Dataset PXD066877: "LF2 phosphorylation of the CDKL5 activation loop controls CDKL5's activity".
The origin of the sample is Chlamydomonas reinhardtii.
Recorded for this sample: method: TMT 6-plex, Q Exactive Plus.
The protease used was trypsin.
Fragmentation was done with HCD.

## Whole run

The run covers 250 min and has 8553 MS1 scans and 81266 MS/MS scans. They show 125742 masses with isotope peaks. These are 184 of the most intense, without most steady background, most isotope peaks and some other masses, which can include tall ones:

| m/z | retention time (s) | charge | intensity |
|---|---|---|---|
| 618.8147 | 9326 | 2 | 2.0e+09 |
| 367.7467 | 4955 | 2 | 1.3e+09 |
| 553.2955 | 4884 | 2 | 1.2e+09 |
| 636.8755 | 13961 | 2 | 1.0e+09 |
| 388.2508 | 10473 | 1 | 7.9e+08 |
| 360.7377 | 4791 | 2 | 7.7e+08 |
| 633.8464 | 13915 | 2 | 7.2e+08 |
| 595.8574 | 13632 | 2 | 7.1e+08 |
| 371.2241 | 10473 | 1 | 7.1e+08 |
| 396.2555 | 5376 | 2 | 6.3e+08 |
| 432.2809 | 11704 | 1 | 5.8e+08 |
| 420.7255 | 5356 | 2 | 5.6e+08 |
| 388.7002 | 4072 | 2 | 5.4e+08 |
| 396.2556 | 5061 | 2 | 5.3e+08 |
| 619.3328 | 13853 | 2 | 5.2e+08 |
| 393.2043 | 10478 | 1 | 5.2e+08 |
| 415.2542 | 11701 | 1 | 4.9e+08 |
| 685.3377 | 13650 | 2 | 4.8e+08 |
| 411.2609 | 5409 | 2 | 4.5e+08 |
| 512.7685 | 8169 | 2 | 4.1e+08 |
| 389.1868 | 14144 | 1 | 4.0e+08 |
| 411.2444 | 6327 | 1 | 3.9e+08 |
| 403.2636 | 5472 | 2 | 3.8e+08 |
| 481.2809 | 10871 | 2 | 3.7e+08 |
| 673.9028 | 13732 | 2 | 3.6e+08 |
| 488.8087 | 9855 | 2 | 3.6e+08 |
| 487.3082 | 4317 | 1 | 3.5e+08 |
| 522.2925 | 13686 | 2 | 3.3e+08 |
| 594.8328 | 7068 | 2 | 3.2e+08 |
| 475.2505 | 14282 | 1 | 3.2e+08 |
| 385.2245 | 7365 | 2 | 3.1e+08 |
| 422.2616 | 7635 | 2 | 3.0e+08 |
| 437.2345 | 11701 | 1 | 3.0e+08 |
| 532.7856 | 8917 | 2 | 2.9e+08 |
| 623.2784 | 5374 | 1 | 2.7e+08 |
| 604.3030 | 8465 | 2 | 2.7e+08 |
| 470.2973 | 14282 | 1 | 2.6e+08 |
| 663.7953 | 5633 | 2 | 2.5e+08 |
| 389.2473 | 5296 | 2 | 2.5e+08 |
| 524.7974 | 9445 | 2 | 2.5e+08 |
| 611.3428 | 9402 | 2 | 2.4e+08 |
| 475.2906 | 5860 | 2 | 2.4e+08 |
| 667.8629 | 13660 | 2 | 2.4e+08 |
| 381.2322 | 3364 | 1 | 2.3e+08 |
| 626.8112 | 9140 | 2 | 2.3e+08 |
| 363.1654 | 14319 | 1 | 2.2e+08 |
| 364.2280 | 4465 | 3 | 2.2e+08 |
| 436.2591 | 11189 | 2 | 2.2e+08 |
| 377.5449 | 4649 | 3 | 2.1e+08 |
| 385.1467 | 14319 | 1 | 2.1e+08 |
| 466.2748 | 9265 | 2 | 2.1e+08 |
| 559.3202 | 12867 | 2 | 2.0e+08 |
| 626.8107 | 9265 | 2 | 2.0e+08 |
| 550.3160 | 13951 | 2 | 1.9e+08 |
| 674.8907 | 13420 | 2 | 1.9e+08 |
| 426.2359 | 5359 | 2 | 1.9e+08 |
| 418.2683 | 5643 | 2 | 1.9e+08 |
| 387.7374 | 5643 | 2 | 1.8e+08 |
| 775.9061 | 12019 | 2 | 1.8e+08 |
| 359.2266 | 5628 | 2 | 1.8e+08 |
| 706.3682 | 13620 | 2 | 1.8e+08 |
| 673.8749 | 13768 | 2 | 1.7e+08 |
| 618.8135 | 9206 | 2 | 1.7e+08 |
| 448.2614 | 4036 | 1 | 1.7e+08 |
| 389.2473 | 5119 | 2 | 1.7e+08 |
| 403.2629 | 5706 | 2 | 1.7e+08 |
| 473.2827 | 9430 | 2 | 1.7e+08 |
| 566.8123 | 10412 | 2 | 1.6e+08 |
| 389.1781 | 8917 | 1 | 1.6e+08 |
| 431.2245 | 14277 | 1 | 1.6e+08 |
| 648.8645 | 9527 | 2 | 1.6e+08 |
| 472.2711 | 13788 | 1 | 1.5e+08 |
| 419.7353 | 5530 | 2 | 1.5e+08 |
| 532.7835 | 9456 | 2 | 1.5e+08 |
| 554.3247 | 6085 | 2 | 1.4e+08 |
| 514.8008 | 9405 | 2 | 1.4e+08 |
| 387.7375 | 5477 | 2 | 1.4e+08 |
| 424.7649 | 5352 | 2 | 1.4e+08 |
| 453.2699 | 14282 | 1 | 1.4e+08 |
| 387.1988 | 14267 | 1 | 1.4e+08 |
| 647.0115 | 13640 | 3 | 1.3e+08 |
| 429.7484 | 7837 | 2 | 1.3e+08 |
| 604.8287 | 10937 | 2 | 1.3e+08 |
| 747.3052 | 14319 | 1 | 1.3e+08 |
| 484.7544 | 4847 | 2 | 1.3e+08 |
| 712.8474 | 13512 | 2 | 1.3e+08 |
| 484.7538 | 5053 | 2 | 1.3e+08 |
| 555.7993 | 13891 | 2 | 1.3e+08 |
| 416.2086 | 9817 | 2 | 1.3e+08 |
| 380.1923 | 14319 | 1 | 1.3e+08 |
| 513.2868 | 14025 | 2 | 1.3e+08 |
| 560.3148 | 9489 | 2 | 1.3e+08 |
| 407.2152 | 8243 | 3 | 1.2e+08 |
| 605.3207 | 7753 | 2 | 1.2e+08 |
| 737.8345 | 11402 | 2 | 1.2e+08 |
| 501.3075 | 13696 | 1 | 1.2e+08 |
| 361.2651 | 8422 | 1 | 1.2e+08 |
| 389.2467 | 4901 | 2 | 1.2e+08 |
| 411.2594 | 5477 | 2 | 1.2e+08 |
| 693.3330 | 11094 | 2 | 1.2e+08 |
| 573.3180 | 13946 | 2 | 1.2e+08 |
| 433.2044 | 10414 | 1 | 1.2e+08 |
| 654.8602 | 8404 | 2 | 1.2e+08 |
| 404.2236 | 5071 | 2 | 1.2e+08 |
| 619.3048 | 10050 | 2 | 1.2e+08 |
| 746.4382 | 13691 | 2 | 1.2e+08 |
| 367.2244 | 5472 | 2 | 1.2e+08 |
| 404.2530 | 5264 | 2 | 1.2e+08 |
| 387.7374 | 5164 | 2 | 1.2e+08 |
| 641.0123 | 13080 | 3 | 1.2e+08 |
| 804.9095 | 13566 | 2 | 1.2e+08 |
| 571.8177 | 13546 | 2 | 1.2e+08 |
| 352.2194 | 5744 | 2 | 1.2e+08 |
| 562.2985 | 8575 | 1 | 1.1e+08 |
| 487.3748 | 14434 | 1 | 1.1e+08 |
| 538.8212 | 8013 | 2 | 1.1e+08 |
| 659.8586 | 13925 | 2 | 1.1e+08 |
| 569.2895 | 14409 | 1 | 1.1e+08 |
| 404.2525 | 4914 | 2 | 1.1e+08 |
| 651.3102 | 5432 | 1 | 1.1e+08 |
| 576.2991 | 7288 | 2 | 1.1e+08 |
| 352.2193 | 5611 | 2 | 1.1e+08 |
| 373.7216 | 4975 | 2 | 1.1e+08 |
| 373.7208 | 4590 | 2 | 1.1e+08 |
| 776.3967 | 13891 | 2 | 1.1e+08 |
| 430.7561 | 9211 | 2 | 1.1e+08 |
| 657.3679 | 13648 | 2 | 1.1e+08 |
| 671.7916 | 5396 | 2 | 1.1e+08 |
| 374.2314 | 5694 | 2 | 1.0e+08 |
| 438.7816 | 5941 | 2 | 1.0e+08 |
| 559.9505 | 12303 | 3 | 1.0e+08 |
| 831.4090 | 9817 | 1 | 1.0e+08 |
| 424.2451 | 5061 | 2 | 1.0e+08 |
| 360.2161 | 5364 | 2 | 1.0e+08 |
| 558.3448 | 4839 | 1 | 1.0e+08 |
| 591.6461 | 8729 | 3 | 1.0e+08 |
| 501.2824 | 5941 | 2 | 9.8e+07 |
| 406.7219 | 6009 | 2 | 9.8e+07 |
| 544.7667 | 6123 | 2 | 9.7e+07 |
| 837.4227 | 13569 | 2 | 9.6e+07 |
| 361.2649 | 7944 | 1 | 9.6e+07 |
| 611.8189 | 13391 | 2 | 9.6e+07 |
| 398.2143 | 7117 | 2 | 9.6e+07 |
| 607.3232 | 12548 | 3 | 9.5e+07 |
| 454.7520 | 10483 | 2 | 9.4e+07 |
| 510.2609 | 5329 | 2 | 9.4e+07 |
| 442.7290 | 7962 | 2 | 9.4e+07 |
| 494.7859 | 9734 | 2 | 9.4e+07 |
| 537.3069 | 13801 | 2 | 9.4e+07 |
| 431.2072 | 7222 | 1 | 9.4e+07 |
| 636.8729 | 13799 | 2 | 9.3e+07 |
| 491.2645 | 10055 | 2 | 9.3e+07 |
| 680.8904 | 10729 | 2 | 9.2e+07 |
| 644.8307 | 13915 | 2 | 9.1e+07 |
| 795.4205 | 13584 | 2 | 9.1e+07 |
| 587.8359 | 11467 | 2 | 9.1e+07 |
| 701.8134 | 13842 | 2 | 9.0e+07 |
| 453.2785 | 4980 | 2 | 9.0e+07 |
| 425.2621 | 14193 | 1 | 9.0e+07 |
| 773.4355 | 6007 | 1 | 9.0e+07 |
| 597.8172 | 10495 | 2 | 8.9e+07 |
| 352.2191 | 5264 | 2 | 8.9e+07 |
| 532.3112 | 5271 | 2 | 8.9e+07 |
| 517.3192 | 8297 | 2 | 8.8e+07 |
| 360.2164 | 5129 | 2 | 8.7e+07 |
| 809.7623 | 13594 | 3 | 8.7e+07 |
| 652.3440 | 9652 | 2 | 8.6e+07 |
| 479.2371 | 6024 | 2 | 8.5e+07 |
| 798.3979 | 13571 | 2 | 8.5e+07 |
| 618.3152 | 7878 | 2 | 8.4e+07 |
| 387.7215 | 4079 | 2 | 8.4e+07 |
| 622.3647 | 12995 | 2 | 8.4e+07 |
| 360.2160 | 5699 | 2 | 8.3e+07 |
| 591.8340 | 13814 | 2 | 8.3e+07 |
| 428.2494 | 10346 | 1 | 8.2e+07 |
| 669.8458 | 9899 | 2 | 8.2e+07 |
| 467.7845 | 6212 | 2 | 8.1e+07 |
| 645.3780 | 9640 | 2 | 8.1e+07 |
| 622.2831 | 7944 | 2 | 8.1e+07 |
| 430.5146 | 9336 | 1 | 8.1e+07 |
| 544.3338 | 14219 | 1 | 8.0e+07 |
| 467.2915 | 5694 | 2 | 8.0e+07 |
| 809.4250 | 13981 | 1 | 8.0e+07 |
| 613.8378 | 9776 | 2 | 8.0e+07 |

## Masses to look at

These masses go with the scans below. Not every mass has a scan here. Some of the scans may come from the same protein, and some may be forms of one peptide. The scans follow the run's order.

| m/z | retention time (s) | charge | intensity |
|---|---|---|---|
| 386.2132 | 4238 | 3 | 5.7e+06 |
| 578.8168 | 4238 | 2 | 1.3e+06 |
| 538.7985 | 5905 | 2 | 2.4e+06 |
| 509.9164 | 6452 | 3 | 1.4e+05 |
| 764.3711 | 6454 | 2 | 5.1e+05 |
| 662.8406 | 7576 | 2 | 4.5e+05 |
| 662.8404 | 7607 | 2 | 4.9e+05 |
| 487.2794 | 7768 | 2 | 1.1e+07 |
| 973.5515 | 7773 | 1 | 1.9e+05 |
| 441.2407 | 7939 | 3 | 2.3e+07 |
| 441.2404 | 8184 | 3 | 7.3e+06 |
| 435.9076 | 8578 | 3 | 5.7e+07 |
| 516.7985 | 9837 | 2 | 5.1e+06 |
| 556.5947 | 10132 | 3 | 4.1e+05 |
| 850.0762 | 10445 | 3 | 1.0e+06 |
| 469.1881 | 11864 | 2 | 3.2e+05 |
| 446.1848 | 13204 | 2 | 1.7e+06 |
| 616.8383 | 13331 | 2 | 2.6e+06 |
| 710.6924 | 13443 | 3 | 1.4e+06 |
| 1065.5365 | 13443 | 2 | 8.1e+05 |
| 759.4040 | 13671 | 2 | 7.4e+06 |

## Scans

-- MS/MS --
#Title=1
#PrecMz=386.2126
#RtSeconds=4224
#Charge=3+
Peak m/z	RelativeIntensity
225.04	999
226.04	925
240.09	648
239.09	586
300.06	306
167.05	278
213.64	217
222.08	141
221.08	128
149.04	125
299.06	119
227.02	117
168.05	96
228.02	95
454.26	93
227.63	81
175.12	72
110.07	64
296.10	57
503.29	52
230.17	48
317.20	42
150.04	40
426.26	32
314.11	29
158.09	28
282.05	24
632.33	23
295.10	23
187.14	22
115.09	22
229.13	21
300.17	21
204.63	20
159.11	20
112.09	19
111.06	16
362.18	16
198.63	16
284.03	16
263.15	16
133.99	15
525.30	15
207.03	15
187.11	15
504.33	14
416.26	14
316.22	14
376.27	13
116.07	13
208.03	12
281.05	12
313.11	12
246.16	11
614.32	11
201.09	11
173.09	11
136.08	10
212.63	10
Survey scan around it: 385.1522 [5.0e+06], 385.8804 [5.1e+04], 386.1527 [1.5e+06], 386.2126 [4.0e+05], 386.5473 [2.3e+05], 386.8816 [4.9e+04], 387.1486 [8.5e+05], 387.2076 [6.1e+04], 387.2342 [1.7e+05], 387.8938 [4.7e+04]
What it could be:
1) [TMT6plex]-SHAESVAAR (prob. 90%)
Source protein: Dynein axonemal intermediate chain 4 (BOP5, Q5XPS1)
Peaks accounted for:
mz,ion
110.07,immonium H
112.09,immonium R-NH3
158.09,y1-NH3
175.12,y1
227.63,b2 2+
229.13,y2-NH3
230.17,tag ion
246.16,y2
263.15,b3 2+
300.17,y3-NH3
317.20,b1
362.18,b5-H2O 2+
416.26,y4
426.26,a2
454.26,b2
503.29,y5
525.30,b3
614.32,y6-H2O
632.33,y6

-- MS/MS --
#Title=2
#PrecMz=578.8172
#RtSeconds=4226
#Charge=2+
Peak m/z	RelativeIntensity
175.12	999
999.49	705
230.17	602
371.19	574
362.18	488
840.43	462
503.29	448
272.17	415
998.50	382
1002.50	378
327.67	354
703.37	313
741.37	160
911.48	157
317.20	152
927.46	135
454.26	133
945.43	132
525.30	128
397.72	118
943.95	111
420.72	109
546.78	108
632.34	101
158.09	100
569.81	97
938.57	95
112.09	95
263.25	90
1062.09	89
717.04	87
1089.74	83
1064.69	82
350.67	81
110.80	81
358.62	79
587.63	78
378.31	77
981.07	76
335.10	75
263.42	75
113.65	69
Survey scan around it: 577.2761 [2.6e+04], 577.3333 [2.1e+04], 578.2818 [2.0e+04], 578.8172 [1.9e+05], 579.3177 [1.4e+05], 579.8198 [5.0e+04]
Same neutral mass as scan 1, at another charge and at about the same time. The peaks in common include that scan's b1, b2, b3, y1, y5 and y6.
What it could be:
1) [TMT6plex]-SHAESVAAR (prob. 99%)
Source protein: Dynein axonemal intermediate chain 4 (BOP5, Q5XPS1)
Peaks accounted for:
mz,ion
112.09,immonium R-NH3
158.09,y1-NH3
175.12,y1
230.17,tag ion
317.20,b1
327.67,b4 2+
362.18,b5-H2O 2+
371.19,b5 2+
420.72,b6 2+
454.26,b2
503.29,y5
525.30,b3
569.81,precursor-H2O 2+
632.34,y6
703.37,y7
741.37,b5
840.43,b6
911.48,b7

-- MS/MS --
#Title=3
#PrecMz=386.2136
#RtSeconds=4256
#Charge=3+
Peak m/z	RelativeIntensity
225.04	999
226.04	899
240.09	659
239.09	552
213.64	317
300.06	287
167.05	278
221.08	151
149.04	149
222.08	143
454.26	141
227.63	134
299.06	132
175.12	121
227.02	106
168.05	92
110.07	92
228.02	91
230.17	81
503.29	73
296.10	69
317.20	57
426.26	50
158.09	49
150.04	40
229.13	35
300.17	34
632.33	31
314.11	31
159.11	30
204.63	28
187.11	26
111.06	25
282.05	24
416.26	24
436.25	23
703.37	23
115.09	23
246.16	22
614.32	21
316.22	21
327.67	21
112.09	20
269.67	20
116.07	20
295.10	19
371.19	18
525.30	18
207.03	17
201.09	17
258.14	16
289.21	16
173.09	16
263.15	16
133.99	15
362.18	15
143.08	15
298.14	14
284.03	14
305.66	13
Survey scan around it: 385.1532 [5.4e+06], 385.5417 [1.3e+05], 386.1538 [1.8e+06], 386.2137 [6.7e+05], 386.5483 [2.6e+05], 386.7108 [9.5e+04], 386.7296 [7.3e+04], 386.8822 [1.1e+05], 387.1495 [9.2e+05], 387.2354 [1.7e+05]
The same neutral mass as scan 2, at another charge. The peaks in common include scan 2's b2, b3, b4 2+, b5 2+, y1, y5, y6 and y7.
What it could be:
1) [TMT6plex]-SHAESVAAR (prob. 99%)
Source protein: Dynein axonemal intermediate chain 4 (BOP5, Q5XPS1)
Peaks accounted for:
mz,ion
110.07,immonium H
112.09,immonium R-NH3
158.09,y1-NH3
175.12,y1
227.63,b2 2+
229.13,y2-NH3
230.17,tag ion
246.16,y2
263.15,b3 2+
289.21,a1
300.17,y3-NH3
317.20,b1
327.67,b4 2+
362.18,b5-H2O 2+
371.19,b5 2+
416.26,y4
426.26,a2
436.25,b2-H2O
454.26,b2
503.29,y5
525.30,b3
614.32,y6-H2O
632.33,y6
703.37,y7

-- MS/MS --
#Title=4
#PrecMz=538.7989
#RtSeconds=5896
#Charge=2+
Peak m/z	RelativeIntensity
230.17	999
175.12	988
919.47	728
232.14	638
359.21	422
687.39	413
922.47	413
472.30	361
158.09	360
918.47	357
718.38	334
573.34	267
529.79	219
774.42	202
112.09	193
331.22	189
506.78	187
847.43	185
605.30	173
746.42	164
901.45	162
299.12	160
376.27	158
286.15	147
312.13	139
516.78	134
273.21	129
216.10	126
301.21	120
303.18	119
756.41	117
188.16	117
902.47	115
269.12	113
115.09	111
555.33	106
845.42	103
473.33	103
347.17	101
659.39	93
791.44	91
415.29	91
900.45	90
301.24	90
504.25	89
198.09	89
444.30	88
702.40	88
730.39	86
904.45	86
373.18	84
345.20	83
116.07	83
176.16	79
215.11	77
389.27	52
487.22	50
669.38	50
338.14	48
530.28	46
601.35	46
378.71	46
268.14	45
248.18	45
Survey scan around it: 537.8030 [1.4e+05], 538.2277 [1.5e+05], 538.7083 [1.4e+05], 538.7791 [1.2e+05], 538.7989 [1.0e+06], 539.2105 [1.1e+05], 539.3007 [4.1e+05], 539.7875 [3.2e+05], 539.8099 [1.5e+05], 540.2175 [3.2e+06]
What it could be:
1) [TMT6plex]-EITNSQR (prob. 99%)
Source protein: Uncharacterized protein (CHLRE_01g034500v5, A0A2K3E742)
Peaks accounted for:
mz,ion
112.09,immonium R-NH3
158.09,y1-NH3
175.12,y1
198.09,int TN-H2O
216.10,int TN
230.17,tag ion
286.15,y2-NH3
303.18,y2
331.22,a1
359.21,b1
373.18,y3-NH3
444.30,a2
472.30,b2
487.22,y4-NH3
504.25,y4
529.79,precursor-H2O 2+
530.28,precursor-NH3 2+
555.33,b3-H2O
573.34,b3
605.30,y5
659.39,a4
669.38,b4-H2O
687.39,b4
718.38,y6
746.42,a5
756.41,b5-H2O
774.42,b5

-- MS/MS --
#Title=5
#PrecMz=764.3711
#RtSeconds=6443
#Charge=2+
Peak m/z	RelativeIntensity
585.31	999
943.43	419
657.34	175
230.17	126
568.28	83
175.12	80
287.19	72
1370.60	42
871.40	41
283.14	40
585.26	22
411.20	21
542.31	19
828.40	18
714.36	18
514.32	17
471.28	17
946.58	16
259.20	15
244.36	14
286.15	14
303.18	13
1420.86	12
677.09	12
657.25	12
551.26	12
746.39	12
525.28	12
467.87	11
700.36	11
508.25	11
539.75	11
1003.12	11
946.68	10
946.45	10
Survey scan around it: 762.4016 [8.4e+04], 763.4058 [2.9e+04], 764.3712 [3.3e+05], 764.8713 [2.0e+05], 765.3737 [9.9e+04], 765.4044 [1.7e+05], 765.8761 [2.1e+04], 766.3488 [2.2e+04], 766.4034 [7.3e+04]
What it could be:
1) [TMT6plex]-GPSADGGGDPGQQR (prob. 99%)
Source protein: Flagellar associated protein (CHLRE_11g467531v5, A0A2K3D764)
Peaks accounted for:
mz,ion
175.12,y1
230.17,tag ion
259.20,a1
283.14,int PGQ
286.15,y2-NH3
287.19,b1
303.18,y2
411.20,int PGQQ
471.28,b3
514.32,a4
542.31,b4
568.28,y5-NH3
585.31,y5
657.34,b5
714.36,b6
828.40,b8
871.40,y9
943.43,b9

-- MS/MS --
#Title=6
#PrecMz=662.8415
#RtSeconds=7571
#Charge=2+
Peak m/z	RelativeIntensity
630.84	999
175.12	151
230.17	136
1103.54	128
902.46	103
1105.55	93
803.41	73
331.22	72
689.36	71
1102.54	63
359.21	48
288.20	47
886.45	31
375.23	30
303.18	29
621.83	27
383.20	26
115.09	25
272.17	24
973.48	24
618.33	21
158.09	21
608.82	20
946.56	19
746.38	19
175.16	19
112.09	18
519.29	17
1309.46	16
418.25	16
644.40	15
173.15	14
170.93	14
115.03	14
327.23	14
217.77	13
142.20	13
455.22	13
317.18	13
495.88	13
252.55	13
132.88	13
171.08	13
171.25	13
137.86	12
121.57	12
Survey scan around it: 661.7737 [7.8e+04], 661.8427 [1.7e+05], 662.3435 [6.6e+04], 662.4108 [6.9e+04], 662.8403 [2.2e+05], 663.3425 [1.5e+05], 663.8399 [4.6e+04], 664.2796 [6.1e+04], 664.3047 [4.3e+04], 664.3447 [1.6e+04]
What it could be:
1) [TMT6plex]-ESTAAGGM[Oxidation]SLR (prob. 99%)
Source protein: Uncharacterized protein (CHLRE_01g034500v5, A0A2K3E742)
Peaks accounted for:
mz,ion
112.09,immonium R-NH3
158.09,y1-NH3
175.12,y1
230.17,tag ion
288.20,y2
331.22,a1
359.21,b1
375.23,y3
418.25,a2
519.29,a3
618.33,b4
630.84,precursor-CH4SO 2+
689.36,b5
746.38,b6
803.41,b7
886.45,b8-CH4SO
902.46,y10-CH4SO
973.48,b9-CH4SO

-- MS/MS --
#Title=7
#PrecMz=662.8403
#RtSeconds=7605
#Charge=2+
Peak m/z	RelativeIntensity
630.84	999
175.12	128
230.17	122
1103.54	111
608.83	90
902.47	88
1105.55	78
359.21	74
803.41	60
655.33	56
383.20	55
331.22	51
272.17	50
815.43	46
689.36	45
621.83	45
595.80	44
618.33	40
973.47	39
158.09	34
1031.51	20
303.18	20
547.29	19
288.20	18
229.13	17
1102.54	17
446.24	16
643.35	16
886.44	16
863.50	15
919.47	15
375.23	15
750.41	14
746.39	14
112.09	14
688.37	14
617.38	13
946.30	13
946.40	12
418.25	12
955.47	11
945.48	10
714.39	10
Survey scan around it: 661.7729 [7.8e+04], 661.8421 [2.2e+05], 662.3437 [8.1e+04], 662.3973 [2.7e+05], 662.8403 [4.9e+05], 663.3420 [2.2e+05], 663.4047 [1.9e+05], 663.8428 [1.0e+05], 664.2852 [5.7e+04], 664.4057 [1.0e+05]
Same precursor as scan 6. Shared peaks include scan 6's b1, b4, b5, b6, b7, y1, y2 and y3.
What it could be:
1) [TMT6plex]-ESTAAGGM[Oxidation]SLR (prob. 99%)
Source protein: Uncharacterized protein (CHLRE_01g034500v5, A0A2K3E742)
Peaks accounted for:
mz,ion
112.09,immonium R-NH3
158.09,y1-NH3
175.12,y1
230.17,tag ion
288.20,y2
331.22,a1
359.21,b1
375.23,y3
418.25,a2
446.24,b2
547.29,b3
618.33,b4
630.84,precursor-CH4SO 2+
643.35,y7-CH4SO
689.36,b5
714.39,y8-CH4SO
746.39,b6
803.41,b7
815.43,y9-CH4SO
886.44,b8-CH4SO
902.47,y10-CH4SO
973.47,b9-CH4SO

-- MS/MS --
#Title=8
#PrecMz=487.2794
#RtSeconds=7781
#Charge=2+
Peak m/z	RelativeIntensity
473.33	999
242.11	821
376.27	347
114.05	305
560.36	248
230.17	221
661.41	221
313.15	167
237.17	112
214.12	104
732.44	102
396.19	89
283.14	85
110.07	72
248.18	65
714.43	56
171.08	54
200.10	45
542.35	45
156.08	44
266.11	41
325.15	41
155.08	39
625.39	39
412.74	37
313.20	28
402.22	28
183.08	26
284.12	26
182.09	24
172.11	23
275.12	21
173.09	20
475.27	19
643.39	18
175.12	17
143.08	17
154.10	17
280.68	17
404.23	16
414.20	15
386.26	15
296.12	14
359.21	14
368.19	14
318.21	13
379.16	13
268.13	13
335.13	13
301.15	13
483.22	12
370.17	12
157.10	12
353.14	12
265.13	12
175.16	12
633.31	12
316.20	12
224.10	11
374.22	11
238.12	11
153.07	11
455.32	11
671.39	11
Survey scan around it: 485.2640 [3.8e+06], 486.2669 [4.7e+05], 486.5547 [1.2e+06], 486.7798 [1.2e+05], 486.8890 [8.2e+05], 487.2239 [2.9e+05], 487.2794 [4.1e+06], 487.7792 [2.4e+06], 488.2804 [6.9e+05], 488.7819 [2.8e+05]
What it could be:
1) [Acetyl]-AQATSPK[TMT6plex] (prob. 99%)
Source protein: Uncharacterized protein (CHLRE_08g367550v5, A0A2K3DGZ5)
Peaks accounted for:
mz,ion
114.05,b1
155.08,int AT-H2O
172.11,int QA-CO
173.09,int AT
200.10,int QA
214.12,a2
224.10,b2-H2O
230.17,tag ion
242.11,b2
283.14,int QAT-H2O
296.12,b3-NH3
301.15,int QAT
313.15,b3
376.27,y1
396.19,b4-H2O
414.20,b4
455.32,y2-H2O
473.33,y2
483.22,b5-H2O
542.35,y3-H2O
560.36,y3
643.39,y4-H2O
661.41,y4
714.43,y5-H2O
732.44,y5

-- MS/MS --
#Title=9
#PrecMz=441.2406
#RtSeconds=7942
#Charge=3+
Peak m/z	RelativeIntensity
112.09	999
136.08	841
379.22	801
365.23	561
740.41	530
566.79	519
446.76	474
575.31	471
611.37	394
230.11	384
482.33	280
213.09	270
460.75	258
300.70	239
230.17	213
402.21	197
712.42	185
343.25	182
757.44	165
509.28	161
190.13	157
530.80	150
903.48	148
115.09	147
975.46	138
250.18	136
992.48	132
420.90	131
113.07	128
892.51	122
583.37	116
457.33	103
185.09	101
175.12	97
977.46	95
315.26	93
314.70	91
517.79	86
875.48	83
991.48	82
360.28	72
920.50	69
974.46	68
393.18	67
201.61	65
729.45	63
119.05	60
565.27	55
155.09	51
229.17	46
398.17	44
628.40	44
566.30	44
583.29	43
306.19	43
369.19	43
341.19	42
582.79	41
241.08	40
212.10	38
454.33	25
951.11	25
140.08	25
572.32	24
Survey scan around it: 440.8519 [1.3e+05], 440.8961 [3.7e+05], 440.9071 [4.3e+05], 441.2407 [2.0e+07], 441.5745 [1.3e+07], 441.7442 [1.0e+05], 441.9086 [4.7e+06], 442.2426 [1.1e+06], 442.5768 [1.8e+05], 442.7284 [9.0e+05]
What it could be:
1) [TMT6plex]-LREEYP[Oxidation]NR (prob. 60%)
Source protein: dihydropyrimidine dehydrogenase (NADP(+)) (CHLRE_13g578750v5, A0A2K3D064), if the peptide is right
Peaks accounted for:
mz,ion
112.09,immonium R-NH3
136.08,immonium Y
175.12,y1
201.61,y3 2+
230.17,tag ion
250.18,b2 2+
306.19,b3-NH3 2+
314.70,b3 2+
315.26,a1
343.25,b1
379.22,b4 2+
402.21,y3
460.75,b5 2+
482.33,b2-NH3
565.27,y4
611.37,b3-NH3
628.40,b3
729.45,a4
740.41,b4-NH3
757.44,b4
892.51,a5
903.48,b5-NH3
920.50,b5

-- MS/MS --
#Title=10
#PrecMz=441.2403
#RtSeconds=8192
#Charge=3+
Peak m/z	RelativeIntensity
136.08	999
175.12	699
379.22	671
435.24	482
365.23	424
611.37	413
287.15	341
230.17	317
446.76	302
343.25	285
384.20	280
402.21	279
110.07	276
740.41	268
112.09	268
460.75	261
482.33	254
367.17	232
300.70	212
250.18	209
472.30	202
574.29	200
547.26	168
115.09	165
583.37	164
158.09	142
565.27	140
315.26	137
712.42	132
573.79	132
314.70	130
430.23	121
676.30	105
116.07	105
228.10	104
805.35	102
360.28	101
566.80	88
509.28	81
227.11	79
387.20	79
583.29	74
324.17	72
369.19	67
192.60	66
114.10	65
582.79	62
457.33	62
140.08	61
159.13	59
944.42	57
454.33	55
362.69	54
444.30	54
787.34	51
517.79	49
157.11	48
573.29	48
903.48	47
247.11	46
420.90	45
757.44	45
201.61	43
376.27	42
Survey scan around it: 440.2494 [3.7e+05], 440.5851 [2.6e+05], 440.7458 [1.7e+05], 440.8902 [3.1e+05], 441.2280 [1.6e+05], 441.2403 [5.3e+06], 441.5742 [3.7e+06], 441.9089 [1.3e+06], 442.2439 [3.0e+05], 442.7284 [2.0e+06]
What it could be:
1) [TMT6plex]-LREEYP[Oxidation]NR (prob. 70%)
Source protein: dihydropyrimidine dehydrogenase (NADP(+)) (CHLRE_13g578750v5, A0A2K3D064), if the peptide is right
Peaks accounted for:
mz,ion
112.09,immonium R-NH3
136.08,immonium Y
157.11,y1-H2O
158.09,y1-NH3
175.12,y1
201.61,y3 2+
228.10,int P[Oxidation]N
230.17,tag ion
250.18,b2 2+
314.70,b3 2+
315.26,a1
343.25,b1
379.22,b4 2+
384.20,y3-H2O
402.21,y3
435.24,precursor-H2O 3+
460.75,b5 2+
482.33,b2-NH3
547.26,y4-H2O
565.27,y4
611.37,b3-NH3
676.30,y5-H2O
740.41,b4-NH3
757.44,b4
805.35,y6-H2O
903.48,b5-NH3

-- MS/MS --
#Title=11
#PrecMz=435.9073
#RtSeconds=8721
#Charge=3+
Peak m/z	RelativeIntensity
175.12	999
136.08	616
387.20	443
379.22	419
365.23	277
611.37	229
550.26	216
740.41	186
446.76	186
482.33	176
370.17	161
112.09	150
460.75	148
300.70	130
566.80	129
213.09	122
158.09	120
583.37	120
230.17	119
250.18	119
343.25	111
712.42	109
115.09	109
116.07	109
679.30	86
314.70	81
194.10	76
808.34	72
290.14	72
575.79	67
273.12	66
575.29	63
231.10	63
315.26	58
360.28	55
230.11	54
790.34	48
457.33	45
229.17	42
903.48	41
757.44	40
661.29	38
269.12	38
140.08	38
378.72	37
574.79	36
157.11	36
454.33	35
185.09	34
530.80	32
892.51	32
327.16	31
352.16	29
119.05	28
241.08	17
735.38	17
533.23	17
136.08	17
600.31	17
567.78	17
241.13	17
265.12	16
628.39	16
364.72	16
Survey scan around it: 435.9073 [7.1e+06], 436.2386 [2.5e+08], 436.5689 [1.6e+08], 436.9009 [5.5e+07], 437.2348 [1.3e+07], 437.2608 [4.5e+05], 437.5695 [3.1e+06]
What it could be:
1) [TMT6plex]-LREEYPNR (prob. 95%)
Source protein: dihydropyrimidine dehydrogenase (NADP(+)) (CHLRE_13g578750v5, A0A2K3D064)
Peaks accounted for:
mz,ion
112.09,immonium R-NH3
136.08,immonium Y
157.11,y1-H2O
158.09,y1-NH3
175.12,y1
230.17,tag ion
250.18,b2 2+
314.70,b3 2+
315.26,a1
343.25,b1
379.22,b4 2+
460.75,b5 2+
482.33,b2-NH3
611.37,b3-NH3
628.39,b3
661.29,y5-NH3
740.41,b4-NH3
757.44,b4
790.34,y6-NH3
903.48,b5-NH3

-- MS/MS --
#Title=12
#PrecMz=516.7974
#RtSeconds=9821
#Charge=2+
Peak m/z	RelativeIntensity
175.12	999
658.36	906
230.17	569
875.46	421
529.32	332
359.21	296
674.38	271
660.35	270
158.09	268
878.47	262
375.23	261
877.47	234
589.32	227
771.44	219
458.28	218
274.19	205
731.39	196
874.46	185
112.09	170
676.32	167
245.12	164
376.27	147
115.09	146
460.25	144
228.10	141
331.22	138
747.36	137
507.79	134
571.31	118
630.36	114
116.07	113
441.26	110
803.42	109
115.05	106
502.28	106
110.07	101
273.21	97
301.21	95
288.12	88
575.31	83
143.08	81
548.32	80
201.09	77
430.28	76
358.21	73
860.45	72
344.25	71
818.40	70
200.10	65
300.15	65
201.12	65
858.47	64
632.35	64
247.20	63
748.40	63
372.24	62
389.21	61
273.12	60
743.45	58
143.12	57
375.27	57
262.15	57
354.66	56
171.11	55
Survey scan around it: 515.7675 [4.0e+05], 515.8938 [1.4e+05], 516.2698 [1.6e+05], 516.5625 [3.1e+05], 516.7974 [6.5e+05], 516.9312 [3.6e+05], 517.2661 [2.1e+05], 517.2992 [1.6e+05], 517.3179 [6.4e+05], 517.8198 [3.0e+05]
What it could be:
1) [TMT6plex]-EVAELSR (prob. 98%)
Source protein: Uncharacterized protein (CHLRE_01g034500v5, A0A2K3E742)
Peaks accounted for:
mz,ion
112.09,immonium R-NH3
143.12,int VA-CO
158.09,y1-NH3
171.11,int VA
175.12,y1
201.09,int AE
201.12,int LS
230.17,tag ion
245.12,y2-NH3
262.15,y2
300.15,int VAE
331.22,a1
358.21,y3-NH3
359.21,b1
375.23,y3
430.28,a2
458.28,b2
507.79,precursor-H2O 2+
529.32,b3
575.31,y5
630.36,a4
658.36,b4
674.38,y6
743.45,a5
771.44,b5

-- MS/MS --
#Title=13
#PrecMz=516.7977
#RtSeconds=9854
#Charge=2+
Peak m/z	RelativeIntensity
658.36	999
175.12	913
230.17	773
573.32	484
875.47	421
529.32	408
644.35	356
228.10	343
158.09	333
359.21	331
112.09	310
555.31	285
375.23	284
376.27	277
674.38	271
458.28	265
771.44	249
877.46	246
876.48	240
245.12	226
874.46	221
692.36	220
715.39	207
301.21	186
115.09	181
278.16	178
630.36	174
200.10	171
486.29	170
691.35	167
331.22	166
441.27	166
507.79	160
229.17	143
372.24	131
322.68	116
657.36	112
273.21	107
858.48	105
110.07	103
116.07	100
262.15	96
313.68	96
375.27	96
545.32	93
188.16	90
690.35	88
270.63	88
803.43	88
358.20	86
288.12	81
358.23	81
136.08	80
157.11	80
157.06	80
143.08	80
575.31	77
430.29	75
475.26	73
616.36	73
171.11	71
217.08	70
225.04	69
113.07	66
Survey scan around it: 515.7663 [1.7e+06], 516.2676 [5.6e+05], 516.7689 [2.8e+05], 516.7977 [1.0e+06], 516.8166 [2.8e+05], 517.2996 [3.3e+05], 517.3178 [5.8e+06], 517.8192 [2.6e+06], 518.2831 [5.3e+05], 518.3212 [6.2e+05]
The same precursor as scan 12. Shared peaks include scan 12's b3, b4, b5, y1, y2, y3, y5 and y6.
What it could be:
1) [TMT6plex]-EVAELSR (prob. 99%)
Source protein: Uncharacterized protein (CHLRE_01g034500v5, A0A2K3E742)
Peaks accounted for:
mz,ion
112.09,immonium R-NH3
157.11,y1-H2O
158.09,y1-NH3
175.12,y1
230.17,tag ion
245.12,y2-NH3
262.15,y2
331.22,a1
358.20,y3-NH3
359.21,b1
375.23,y3
430.29,a2
458.28,b2
507.79,precursor-H2O 2+
529.32,b3
575.31,y5
630.36,a4
657.36,y6-NH3
658.36,b4
674.38,y6
771.44,b5
858.48,b6

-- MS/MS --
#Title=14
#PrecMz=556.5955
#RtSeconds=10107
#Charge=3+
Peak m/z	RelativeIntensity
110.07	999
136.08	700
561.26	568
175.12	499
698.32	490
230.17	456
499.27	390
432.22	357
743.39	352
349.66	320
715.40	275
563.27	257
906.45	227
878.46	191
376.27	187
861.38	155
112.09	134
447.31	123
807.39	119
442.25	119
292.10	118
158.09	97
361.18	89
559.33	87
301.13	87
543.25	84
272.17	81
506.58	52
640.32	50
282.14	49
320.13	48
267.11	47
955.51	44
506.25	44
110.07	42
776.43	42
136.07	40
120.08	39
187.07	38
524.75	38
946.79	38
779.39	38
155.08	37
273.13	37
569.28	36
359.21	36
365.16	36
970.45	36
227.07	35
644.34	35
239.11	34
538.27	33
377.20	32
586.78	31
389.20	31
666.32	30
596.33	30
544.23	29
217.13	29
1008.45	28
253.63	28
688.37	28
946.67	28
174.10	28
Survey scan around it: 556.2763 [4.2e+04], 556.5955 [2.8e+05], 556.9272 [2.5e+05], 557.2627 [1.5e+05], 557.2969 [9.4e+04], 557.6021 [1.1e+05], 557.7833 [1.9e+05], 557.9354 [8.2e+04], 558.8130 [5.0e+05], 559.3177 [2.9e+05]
What it could be:
1) [TMT6plex]-M[Oxidation]EGPFYHEAGER (prob. 99%)
Source protein: Uncharacterized protein (CHLRE_01g034500v5, A0A2K3E742)
Peaks accounted for:
mz,ion
110.07,immonium H
112.09,immonium R-NH3
120.08,immonium F
136.08,immonium Y
155.08,int GP
158.09,y1-NH3
175.12,y1
187.07,int EG
230.17,tag ion
239.11,int HE-CO
267.11,int HE
273.13,int YH-CO
301.13,int YH
349.66,y6 2+
361.18,y3
377.20,b1
432.22,y4
442.25,b2-CH4SO
499.27,b3-CH4SO
506.25,b2
543.25,y5-H2O
544.23,y5-NH3
561.26,y5
563.27,b3
698.32,y6
743.39,b5-CH4SO
779.39,a5
807.39,b5
861.38,y7
906.45,b6-CH4SO
970.45,b6
1008.45,y8

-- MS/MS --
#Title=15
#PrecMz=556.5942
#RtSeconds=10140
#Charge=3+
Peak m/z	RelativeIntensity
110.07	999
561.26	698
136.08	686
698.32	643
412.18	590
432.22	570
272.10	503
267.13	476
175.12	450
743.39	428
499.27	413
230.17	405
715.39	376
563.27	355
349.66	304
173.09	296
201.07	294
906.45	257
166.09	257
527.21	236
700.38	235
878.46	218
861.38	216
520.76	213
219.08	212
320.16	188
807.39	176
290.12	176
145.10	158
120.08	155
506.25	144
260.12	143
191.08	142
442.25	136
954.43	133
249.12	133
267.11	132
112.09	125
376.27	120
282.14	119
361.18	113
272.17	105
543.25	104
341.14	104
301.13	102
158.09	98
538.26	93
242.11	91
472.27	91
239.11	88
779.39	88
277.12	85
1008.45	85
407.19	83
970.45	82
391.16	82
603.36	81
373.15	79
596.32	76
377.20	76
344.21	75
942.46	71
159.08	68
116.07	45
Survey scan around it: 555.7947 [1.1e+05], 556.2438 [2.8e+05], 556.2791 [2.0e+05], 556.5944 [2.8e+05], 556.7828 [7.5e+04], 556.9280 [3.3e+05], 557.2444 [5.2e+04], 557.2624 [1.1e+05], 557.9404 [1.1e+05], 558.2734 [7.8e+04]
Same precursor as scan 14. Shared peaks include scan 14's y1, y3, y4, y5, y6, y6 2+, y7 and y8.
What it could be:
1) [TMT6plex]-M[Oxidation]EGPFYHEAGER (prob. 99%)
Source protein: Uncharacterized protein (CHLRE_01g034500v5, A0A2K3E742)
Peaks accounted for:
mz,ion
110.07,immonium H
112.09,immonium R-NH3
120.08,immonium F
136.08,immonium Y
158.09,y1-NH3
175.12,y1
230.17,tag ion
239.11,int HE-CO
267.11,int HE
301.13,int YH
349.66,y6 2+
361.18,y3
377.20,b1
432.22,y4
442.25,b2-CH4SO
499.27,b3-CH4SO
506.25,b2
543.25,y5-H2O
561.26,y5
563.27,b3
596.32,b4-CH4SO
698.32,y6
743.39,b5-CH4SO
779.39,a5
807.39,b5
861.38,y7
906.45,b6-CH4SO
942.46,a6
970.45,b6
1008.45,y8

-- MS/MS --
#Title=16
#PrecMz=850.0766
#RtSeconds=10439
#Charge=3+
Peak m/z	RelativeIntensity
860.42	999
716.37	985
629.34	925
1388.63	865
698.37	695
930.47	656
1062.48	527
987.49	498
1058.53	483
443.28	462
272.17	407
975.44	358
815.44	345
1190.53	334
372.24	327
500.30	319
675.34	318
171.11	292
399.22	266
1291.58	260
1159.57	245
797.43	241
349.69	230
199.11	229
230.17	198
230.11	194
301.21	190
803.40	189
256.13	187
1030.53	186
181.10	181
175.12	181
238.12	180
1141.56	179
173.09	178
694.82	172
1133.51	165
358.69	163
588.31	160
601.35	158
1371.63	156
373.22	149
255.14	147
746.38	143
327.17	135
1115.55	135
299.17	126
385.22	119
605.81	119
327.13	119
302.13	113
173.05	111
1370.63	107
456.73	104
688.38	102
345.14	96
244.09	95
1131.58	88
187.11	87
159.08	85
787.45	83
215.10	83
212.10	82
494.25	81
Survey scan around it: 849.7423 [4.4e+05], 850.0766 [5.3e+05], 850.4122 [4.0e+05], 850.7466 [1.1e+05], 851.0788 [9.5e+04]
What it could be:
1) [TMT6plex]-AAAGESVDGATPTGASDGGASSQTPR isolated at M+1 (prob. 99%)
Source protein: Uncharacterized protein (CHLRE_01g034500v5, A0A2K3E742)
Peaks accounted for:
mz,ion
159.08,int TG
171.11,int TP-CO
173.05,int DG
173.09,int AT
175.12,y1
181.10,int TP-H2O
187.11,int SV
199.11,int TP
212.10,int QT-H2O
215.10,int VD
230.11,int QT
230.17,tag ion
238.12,int PTG-H2O
244.09,int DGA
255.14,y2-NH3
256.13,int PTG
272.17,y2
301.21,b1
302.13,int SVD
327.17,int QTP
345.14,int AGES
372.24,b2
373.22,y3
443.28,b3
500.30,b4
588.31,y5
601.35,a5
629.34,b5
675.34,y6
688.38,a6
694.82,y15 2+
698.37,b6-H2O
716.37,b6
746.38,y7
787.45,a7
797.43,b7-H2O
803.40,y8
815.44,b7
860.42,y9
930.47,b8
975.44,y10
987.49,b9
1030.53,a10
1058.53,b10
1062.48,y11
1131.58,a11
1133.51,y12
1141.56,b11-H2O
1159.57,b11
1190.53,y13
1291.58,y14
1370.63,y15-H2O
1371.63,y15-H2O iso1
1388.63,y15

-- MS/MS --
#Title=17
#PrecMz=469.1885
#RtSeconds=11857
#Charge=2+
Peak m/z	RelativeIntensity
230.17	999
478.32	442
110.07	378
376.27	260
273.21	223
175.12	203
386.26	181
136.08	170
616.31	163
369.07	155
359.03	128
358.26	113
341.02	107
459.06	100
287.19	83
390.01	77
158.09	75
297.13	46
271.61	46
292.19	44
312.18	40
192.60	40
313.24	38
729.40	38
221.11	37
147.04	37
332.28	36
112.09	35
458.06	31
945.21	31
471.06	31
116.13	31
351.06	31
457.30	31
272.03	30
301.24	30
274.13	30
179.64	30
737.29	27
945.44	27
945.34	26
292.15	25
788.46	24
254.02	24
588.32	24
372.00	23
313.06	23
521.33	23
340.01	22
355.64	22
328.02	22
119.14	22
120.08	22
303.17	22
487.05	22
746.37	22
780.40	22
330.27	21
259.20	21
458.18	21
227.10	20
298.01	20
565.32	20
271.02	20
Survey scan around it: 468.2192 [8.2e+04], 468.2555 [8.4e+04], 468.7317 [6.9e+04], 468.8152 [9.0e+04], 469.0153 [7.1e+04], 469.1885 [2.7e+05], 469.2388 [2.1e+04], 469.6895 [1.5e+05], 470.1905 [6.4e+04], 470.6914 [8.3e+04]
What it could be: no reliable match

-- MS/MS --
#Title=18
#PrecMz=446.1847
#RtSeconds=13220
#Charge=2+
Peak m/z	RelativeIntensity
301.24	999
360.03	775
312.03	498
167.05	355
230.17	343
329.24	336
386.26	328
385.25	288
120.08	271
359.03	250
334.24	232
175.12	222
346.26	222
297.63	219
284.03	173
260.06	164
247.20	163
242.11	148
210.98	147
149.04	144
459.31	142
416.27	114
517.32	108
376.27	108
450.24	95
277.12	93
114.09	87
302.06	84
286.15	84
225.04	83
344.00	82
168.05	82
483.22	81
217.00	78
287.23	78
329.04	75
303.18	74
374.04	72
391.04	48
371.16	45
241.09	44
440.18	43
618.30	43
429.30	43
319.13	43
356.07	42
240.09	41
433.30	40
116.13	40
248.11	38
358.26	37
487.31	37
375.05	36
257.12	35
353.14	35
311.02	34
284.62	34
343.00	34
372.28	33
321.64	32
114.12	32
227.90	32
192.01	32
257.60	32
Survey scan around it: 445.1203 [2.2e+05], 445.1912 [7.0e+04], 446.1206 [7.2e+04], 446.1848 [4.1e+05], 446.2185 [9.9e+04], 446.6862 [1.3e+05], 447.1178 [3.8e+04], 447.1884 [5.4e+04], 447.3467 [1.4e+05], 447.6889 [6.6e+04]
What it could be: none found

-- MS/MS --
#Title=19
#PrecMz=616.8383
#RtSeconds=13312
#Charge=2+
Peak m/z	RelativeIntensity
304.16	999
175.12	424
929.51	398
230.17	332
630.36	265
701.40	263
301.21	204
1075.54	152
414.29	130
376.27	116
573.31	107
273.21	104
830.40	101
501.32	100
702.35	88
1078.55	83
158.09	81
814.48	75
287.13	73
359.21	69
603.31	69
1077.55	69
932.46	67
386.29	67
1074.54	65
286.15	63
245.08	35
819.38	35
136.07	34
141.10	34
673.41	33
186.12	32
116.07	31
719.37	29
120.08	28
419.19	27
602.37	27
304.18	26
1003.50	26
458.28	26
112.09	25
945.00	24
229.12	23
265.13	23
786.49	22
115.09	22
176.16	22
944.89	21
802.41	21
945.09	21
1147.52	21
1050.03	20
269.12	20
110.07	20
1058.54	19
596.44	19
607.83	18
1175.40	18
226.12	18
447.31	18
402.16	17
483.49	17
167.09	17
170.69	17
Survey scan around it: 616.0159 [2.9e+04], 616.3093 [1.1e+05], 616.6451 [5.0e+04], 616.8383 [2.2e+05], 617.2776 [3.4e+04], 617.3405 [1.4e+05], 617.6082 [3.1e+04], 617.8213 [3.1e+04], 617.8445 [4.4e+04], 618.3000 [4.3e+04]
What it could be:
1) [TMT6plex]-ALSEALDER (prob. 99%)
Source protein: Uncharacterized protein (CHLRE_01g034500v5, A0A2K3E742)
Peaks accounted for:
mz,ion
112.09,immonium R-NH3
158.09,y1-NH3
175.12,y1
229.12,int LD
230.17,tag ion
245.08,int DE
273.21,a1
286.15,y2-H2O
287.13,y2-NH3
301.21,b1
304.16,y2
386.29,a2
402.16,y3-NH3
414.29,b2
419.19,y3
501.32,b3
602.37,a4
603.31,y5
607.83,precursor-H2O 2+
630.36,b4
673.41,a5
701.40,b5
786.49,a6
814.48,b6
819.38,y7
929.51,b7
932.46,y8
1058.54,b8

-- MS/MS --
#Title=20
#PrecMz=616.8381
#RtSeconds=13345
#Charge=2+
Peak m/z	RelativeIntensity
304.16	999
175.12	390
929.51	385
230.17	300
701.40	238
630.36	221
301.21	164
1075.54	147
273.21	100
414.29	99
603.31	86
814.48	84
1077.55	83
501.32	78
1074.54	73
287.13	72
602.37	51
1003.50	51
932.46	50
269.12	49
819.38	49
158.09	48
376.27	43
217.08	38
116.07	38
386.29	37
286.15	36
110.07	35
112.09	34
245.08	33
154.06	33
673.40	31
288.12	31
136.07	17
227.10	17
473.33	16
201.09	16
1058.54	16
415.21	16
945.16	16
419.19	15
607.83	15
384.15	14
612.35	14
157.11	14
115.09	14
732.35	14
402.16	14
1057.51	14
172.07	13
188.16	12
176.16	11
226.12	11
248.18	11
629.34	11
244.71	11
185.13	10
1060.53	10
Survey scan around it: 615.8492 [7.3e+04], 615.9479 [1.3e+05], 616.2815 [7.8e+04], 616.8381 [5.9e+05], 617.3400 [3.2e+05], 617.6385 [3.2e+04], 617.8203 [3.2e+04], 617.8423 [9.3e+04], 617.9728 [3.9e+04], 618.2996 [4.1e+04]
Same precursor as scan 19. The peaks in common include scan 19's b6, b7, y1, y2, y3, y5, y7 and y8.
What it could be:
1) [TMT6plex]-ALSEALDER (prob. 99%)
Source protein: Uncharacterized protein (CHLRE_01g034500v5, A0A2K3E742)
Peaks accounted for:
mz,ion
112.09,immonium R-NH3
157.11,y1-H2O
158.09,y1-NH3
175.12,y1
185.13,int AL
201.09,int EA
217.08,int SE
230.17,tag ion
245.08,int DE
273.21,a1
286.15,y2-H2O
287.13,y2-NH3
288.12,int SEA
301.21,b1
304.16,y2
386.29,a2
402.16,y3-NH3
414.29,b2
419.19,y3
473.33,a3
501.32,b3
602.37,a4
603.31,y5
607.83,precursor-H2O 2+
612.35,b4-H2O
630.36,b4
673.40,a5
701.40,b5
732.35,y6
814.48,b6
819.38,y7
929.51,b7
932.46,y8

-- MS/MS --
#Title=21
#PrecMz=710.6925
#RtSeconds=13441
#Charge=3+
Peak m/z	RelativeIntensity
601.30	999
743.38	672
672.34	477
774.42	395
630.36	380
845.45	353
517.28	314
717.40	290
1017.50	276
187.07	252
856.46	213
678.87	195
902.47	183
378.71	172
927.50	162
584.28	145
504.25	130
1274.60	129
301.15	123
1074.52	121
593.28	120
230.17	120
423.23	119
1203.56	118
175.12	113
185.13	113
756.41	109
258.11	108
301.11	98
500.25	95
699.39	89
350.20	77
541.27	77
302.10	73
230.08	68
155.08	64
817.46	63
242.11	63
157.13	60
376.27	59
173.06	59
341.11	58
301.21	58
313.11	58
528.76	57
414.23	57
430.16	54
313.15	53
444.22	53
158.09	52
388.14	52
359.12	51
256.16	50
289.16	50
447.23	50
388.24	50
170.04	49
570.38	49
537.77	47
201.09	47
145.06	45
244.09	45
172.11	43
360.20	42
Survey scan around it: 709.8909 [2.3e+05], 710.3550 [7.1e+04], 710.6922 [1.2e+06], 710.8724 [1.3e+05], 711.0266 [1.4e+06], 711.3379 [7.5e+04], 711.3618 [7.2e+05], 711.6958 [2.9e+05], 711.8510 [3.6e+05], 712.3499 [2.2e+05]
What it could be:
1) [TMT6plex]-ASELSGAGDGEALAAPGSAGGR (prob. 99%)
Source protein: Uncharacterized protein (CHLRE_01g034500v5, A0A2K3E742)
Peaks accounted for:
mz,ion
145.06,int SG
155.08,int PG
157.13,int AL-CO
158.09,y1-NH3
173.06,int GD
175.12,y1
185.13,int AL
187.07,int GE
201.09,int EA
230.08,int GDG
230.17,tag ion
242.11,int PGS
244.09,int AGD
256.16,int ALA
258.11,int GEA
289.16,y3
301.11,int GAGD
301.15,y7 2+
301.21,b1
302.10,int DGE
313.15,int APGS
359.12,int GDGE
360.20,y4
388.24,b2
447.23,y5
504.25,y6
517.28,b3
584.28,y7-NH3
601.30,y7
630.36,b4
672.34,y8
699.39,b5-H2O
717.40,b5
743.38,y9
756.41,b6-H2O
774.42,b6
817.46,a7
845.45,b7
856.46,y10
902.47,b8
927.50,y11
1017.50,b9
1074.52,b10
1203.56,b11
1274.60,b12

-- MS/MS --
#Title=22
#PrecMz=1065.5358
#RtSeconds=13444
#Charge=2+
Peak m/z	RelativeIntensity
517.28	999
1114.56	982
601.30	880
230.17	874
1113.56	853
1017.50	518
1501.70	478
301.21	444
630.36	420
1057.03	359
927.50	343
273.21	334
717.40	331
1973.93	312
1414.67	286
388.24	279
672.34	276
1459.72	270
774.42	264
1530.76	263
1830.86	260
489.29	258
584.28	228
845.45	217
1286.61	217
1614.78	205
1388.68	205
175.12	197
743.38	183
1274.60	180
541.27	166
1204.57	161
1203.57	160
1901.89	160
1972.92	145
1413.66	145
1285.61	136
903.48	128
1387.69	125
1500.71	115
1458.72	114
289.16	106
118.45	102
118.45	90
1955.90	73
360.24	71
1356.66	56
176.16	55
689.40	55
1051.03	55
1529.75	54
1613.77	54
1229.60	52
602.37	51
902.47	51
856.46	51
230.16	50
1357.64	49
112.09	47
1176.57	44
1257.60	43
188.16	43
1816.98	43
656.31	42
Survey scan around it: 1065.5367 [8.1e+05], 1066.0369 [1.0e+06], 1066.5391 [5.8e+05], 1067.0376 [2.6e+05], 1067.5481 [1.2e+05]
Same neutral mass as scan 21, in a different charge state and at about the same time. Shared peaks include scan 21's b12, y1, y3, y7, y8, y9, y10 and y11.
What it could be:
1) [TMT6plex]-ASELSGAGDGEALAAPGSAGGR (prob. 99%)
Source protein: Uncharacterized protein (CHLRE_01g034500v5, A0A2K3E742)
Peaks accounted for:
mz,ion
112.09,immonium R-NH3
175.12,y1
230.17,tag ion
273.21,a1
289.16,y3
301.21,b1
360.24,a2
388.24,b2
489.29,a3
517.28,b3
584.28,y7-NH3
601.30,y7
602.37,a4
630.36,b4
672.34,y8
689.40,a5
717.40,b5
743.38,y9
774.42,b6
845.45,b7
856.46,y10
902.47,b8
927.50,y11
1017.50,b9
1113.56,y13
1114.56,y13 iso1
1203.57,b11
1204.57,b11 iso1
1274.60,b12
1285.61,y15
1387.69,b13
1413.66,y17
1458.72,b14
1500.71,y18
1529.75,b15
1613.77,y19

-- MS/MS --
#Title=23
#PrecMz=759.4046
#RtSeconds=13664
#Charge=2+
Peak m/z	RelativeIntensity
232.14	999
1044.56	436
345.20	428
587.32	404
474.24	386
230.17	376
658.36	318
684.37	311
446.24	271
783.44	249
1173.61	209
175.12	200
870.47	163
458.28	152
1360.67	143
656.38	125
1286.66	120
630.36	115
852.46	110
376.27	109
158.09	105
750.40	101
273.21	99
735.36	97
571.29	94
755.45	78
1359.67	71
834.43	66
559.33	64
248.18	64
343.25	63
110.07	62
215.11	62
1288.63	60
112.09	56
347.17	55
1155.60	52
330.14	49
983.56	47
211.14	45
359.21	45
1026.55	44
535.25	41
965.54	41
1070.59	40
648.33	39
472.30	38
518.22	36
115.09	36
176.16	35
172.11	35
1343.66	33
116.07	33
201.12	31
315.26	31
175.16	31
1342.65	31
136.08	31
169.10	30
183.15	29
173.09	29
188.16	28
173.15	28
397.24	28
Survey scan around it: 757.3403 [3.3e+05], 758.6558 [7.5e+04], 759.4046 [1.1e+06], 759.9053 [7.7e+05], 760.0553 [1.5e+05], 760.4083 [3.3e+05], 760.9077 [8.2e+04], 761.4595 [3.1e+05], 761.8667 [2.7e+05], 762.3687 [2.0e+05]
What it could be:
1) [TMT6plex]-DEPLVSISTDGR (prob. 99%)
Source protein: Dynein axonemal intermediate chain 4 (BOP5, Q5XPS1)
Peaks accounted for:
mz,ion
112.09,immonium R-NH3
158.09,y1-NH3
175.12,y1
183.15,int PL-CO
201.12,int SI
211.14,int PL
215.11,y2-NH3
230.17,tag ion
232.14,y2
330.14,y3-NH3
345.20,b1
347.17,y3
397.24,int PLVS
446.24,a2
474.24,b2
518.22,y5-NH3
535.25,y5
571.29,b3
648.33,y6
656.38,a4
684.37,b4
735.36,y7
750.40,precursor-H2O 2+
755.45,a5
783.44,b5
834.43,y8
852.46,b6-H2O
870.47,b6
965.54,b7-H2O
983.56,b7
1026.55,y10-H2O
1044.56,y10
1070.59,b8
1155.60,y11-H2O
1173.61,y11
1286.66,b10

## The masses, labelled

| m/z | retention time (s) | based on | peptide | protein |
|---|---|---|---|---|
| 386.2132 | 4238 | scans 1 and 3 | [TMT6plex]-SHAESVAAR | BOP5 |
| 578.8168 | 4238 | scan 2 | [TMT6plex]-SHAESVAAR | BOP5 |
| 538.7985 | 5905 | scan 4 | [TMT6plex]-EITNSQR | Uncharacterized protein (A0A2K3E742) |
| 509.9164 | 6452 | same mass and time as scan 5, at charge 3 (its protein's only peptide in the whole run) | [TMT6plex]-GPSADGGGDPGQQR | Flagellar associated protein (A0A2K3D764) (rests on one peptide) |
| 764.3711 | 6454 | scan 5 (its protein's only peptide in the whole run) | [TMT6plex]-GPSADGGGDPGQQR | Flagellar associated protein (A0A2K3D764) (rests on one peptide) |
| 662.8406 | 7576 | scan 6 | [TMT6plex]-ESTAAGGM[Oxidation]SLR | Uncharacterized protein (A0A2K3E742) |
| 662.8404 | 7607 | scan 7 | [TMT6plex]-ESTAAGGM[Oxidation]SLR | Uncharacterized protein (A0A2K3E742) |
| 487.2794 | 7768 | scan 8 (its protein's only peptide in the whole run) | [Acetyl]-AQATSPK[TMT6plex] | Uncharacterized protein (A0A2K3DGZ5) (rests on one peptide) |
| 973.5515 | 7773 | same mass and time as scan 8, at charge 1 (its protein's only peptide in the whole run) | [Acetyl]-AQATSPK[TMT6plex] | Uncharacterized protein (A0A2K3DGZ5) (rests on one peptide) |
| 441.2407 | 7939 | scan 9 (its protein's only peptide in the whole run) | [TMT6plex]-LREEYP[Oxidation]NR (uncertain) | dihydropyrimidine dehydrogenase (NADP(+)) (A0A2K3D064), if the peptide is right (rests on one peptide) |
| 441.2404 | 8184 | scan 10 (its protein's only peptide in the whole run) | [TMT6plex]-LREEYP[Oxidation]NR (uncertain) | dihydropyrimidine dehydrogenase (NADP(+)) (A0A2K3D064), if the peptide is right (rests on one peptide) |
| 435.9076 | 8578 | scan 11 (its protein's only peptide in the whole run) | [TMT6plex]-LREEYPNR | dihydropyrimidine dehydrogenase (NADP(+)) (A0A2K3D064) (rests on one peptide) |
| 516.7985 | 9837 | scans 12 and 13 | [TMT6plex]-EVAELSR | Uncharacterized protein (A0A2K3E742) |
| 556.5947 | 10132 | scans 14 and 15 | [TMT6plex]-M[Oxidation]EGPFYHEAGER | Uncharacterized protein (A0A2K3E742) |
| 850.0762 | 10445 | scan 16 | [TMT6plex]-AAAGESVDGATPTGASDGGASSQTPR isolated at M+1 | Uncharacterized protein (A0A2K3E742) |
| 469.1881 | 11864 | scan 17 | unlabelled | - |
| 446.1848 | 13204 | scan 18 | unlabelled | - |
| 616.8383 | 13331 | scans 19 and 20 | [TMT6plex]-ALSEALDER | Uncharacterized protein (A0A2K3E742) |
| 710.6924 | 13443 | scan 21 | [TMT6plex]-ASELSGAGDGEALAAPGSAGGR | Uncharacterized protein (A0A2K3E742) |
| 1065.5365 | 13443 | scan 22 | [TMT6plex]-ASELSGAGDGEALAAPGSAGGR | Uncharacterized protein (A0A2K3E742) |
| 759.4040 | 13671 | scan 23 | [TMT6plex]-DEPLVSISTDGR | BOP5 |

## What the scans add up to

- Scans 1, 2, 3 and 23: 2 peptides of Dynein axonemal intermediate chain 4 (BOP5, Q5XPS1). These scans cover residues 498-506 and 797-808 of its 1057 residues.
- Scans 4, 6, 7, 12, 13, 14, 15, 16, 19, 20, 21 and 22: 7 peptides of Uncharacterized protein (CHLRE_01g034500v5, A0A2K3E742). These scans cover residues 16-24, 733-739, 852-899, 1013-1024, 1035-1041 and 1597-1607 of its 4587 residues.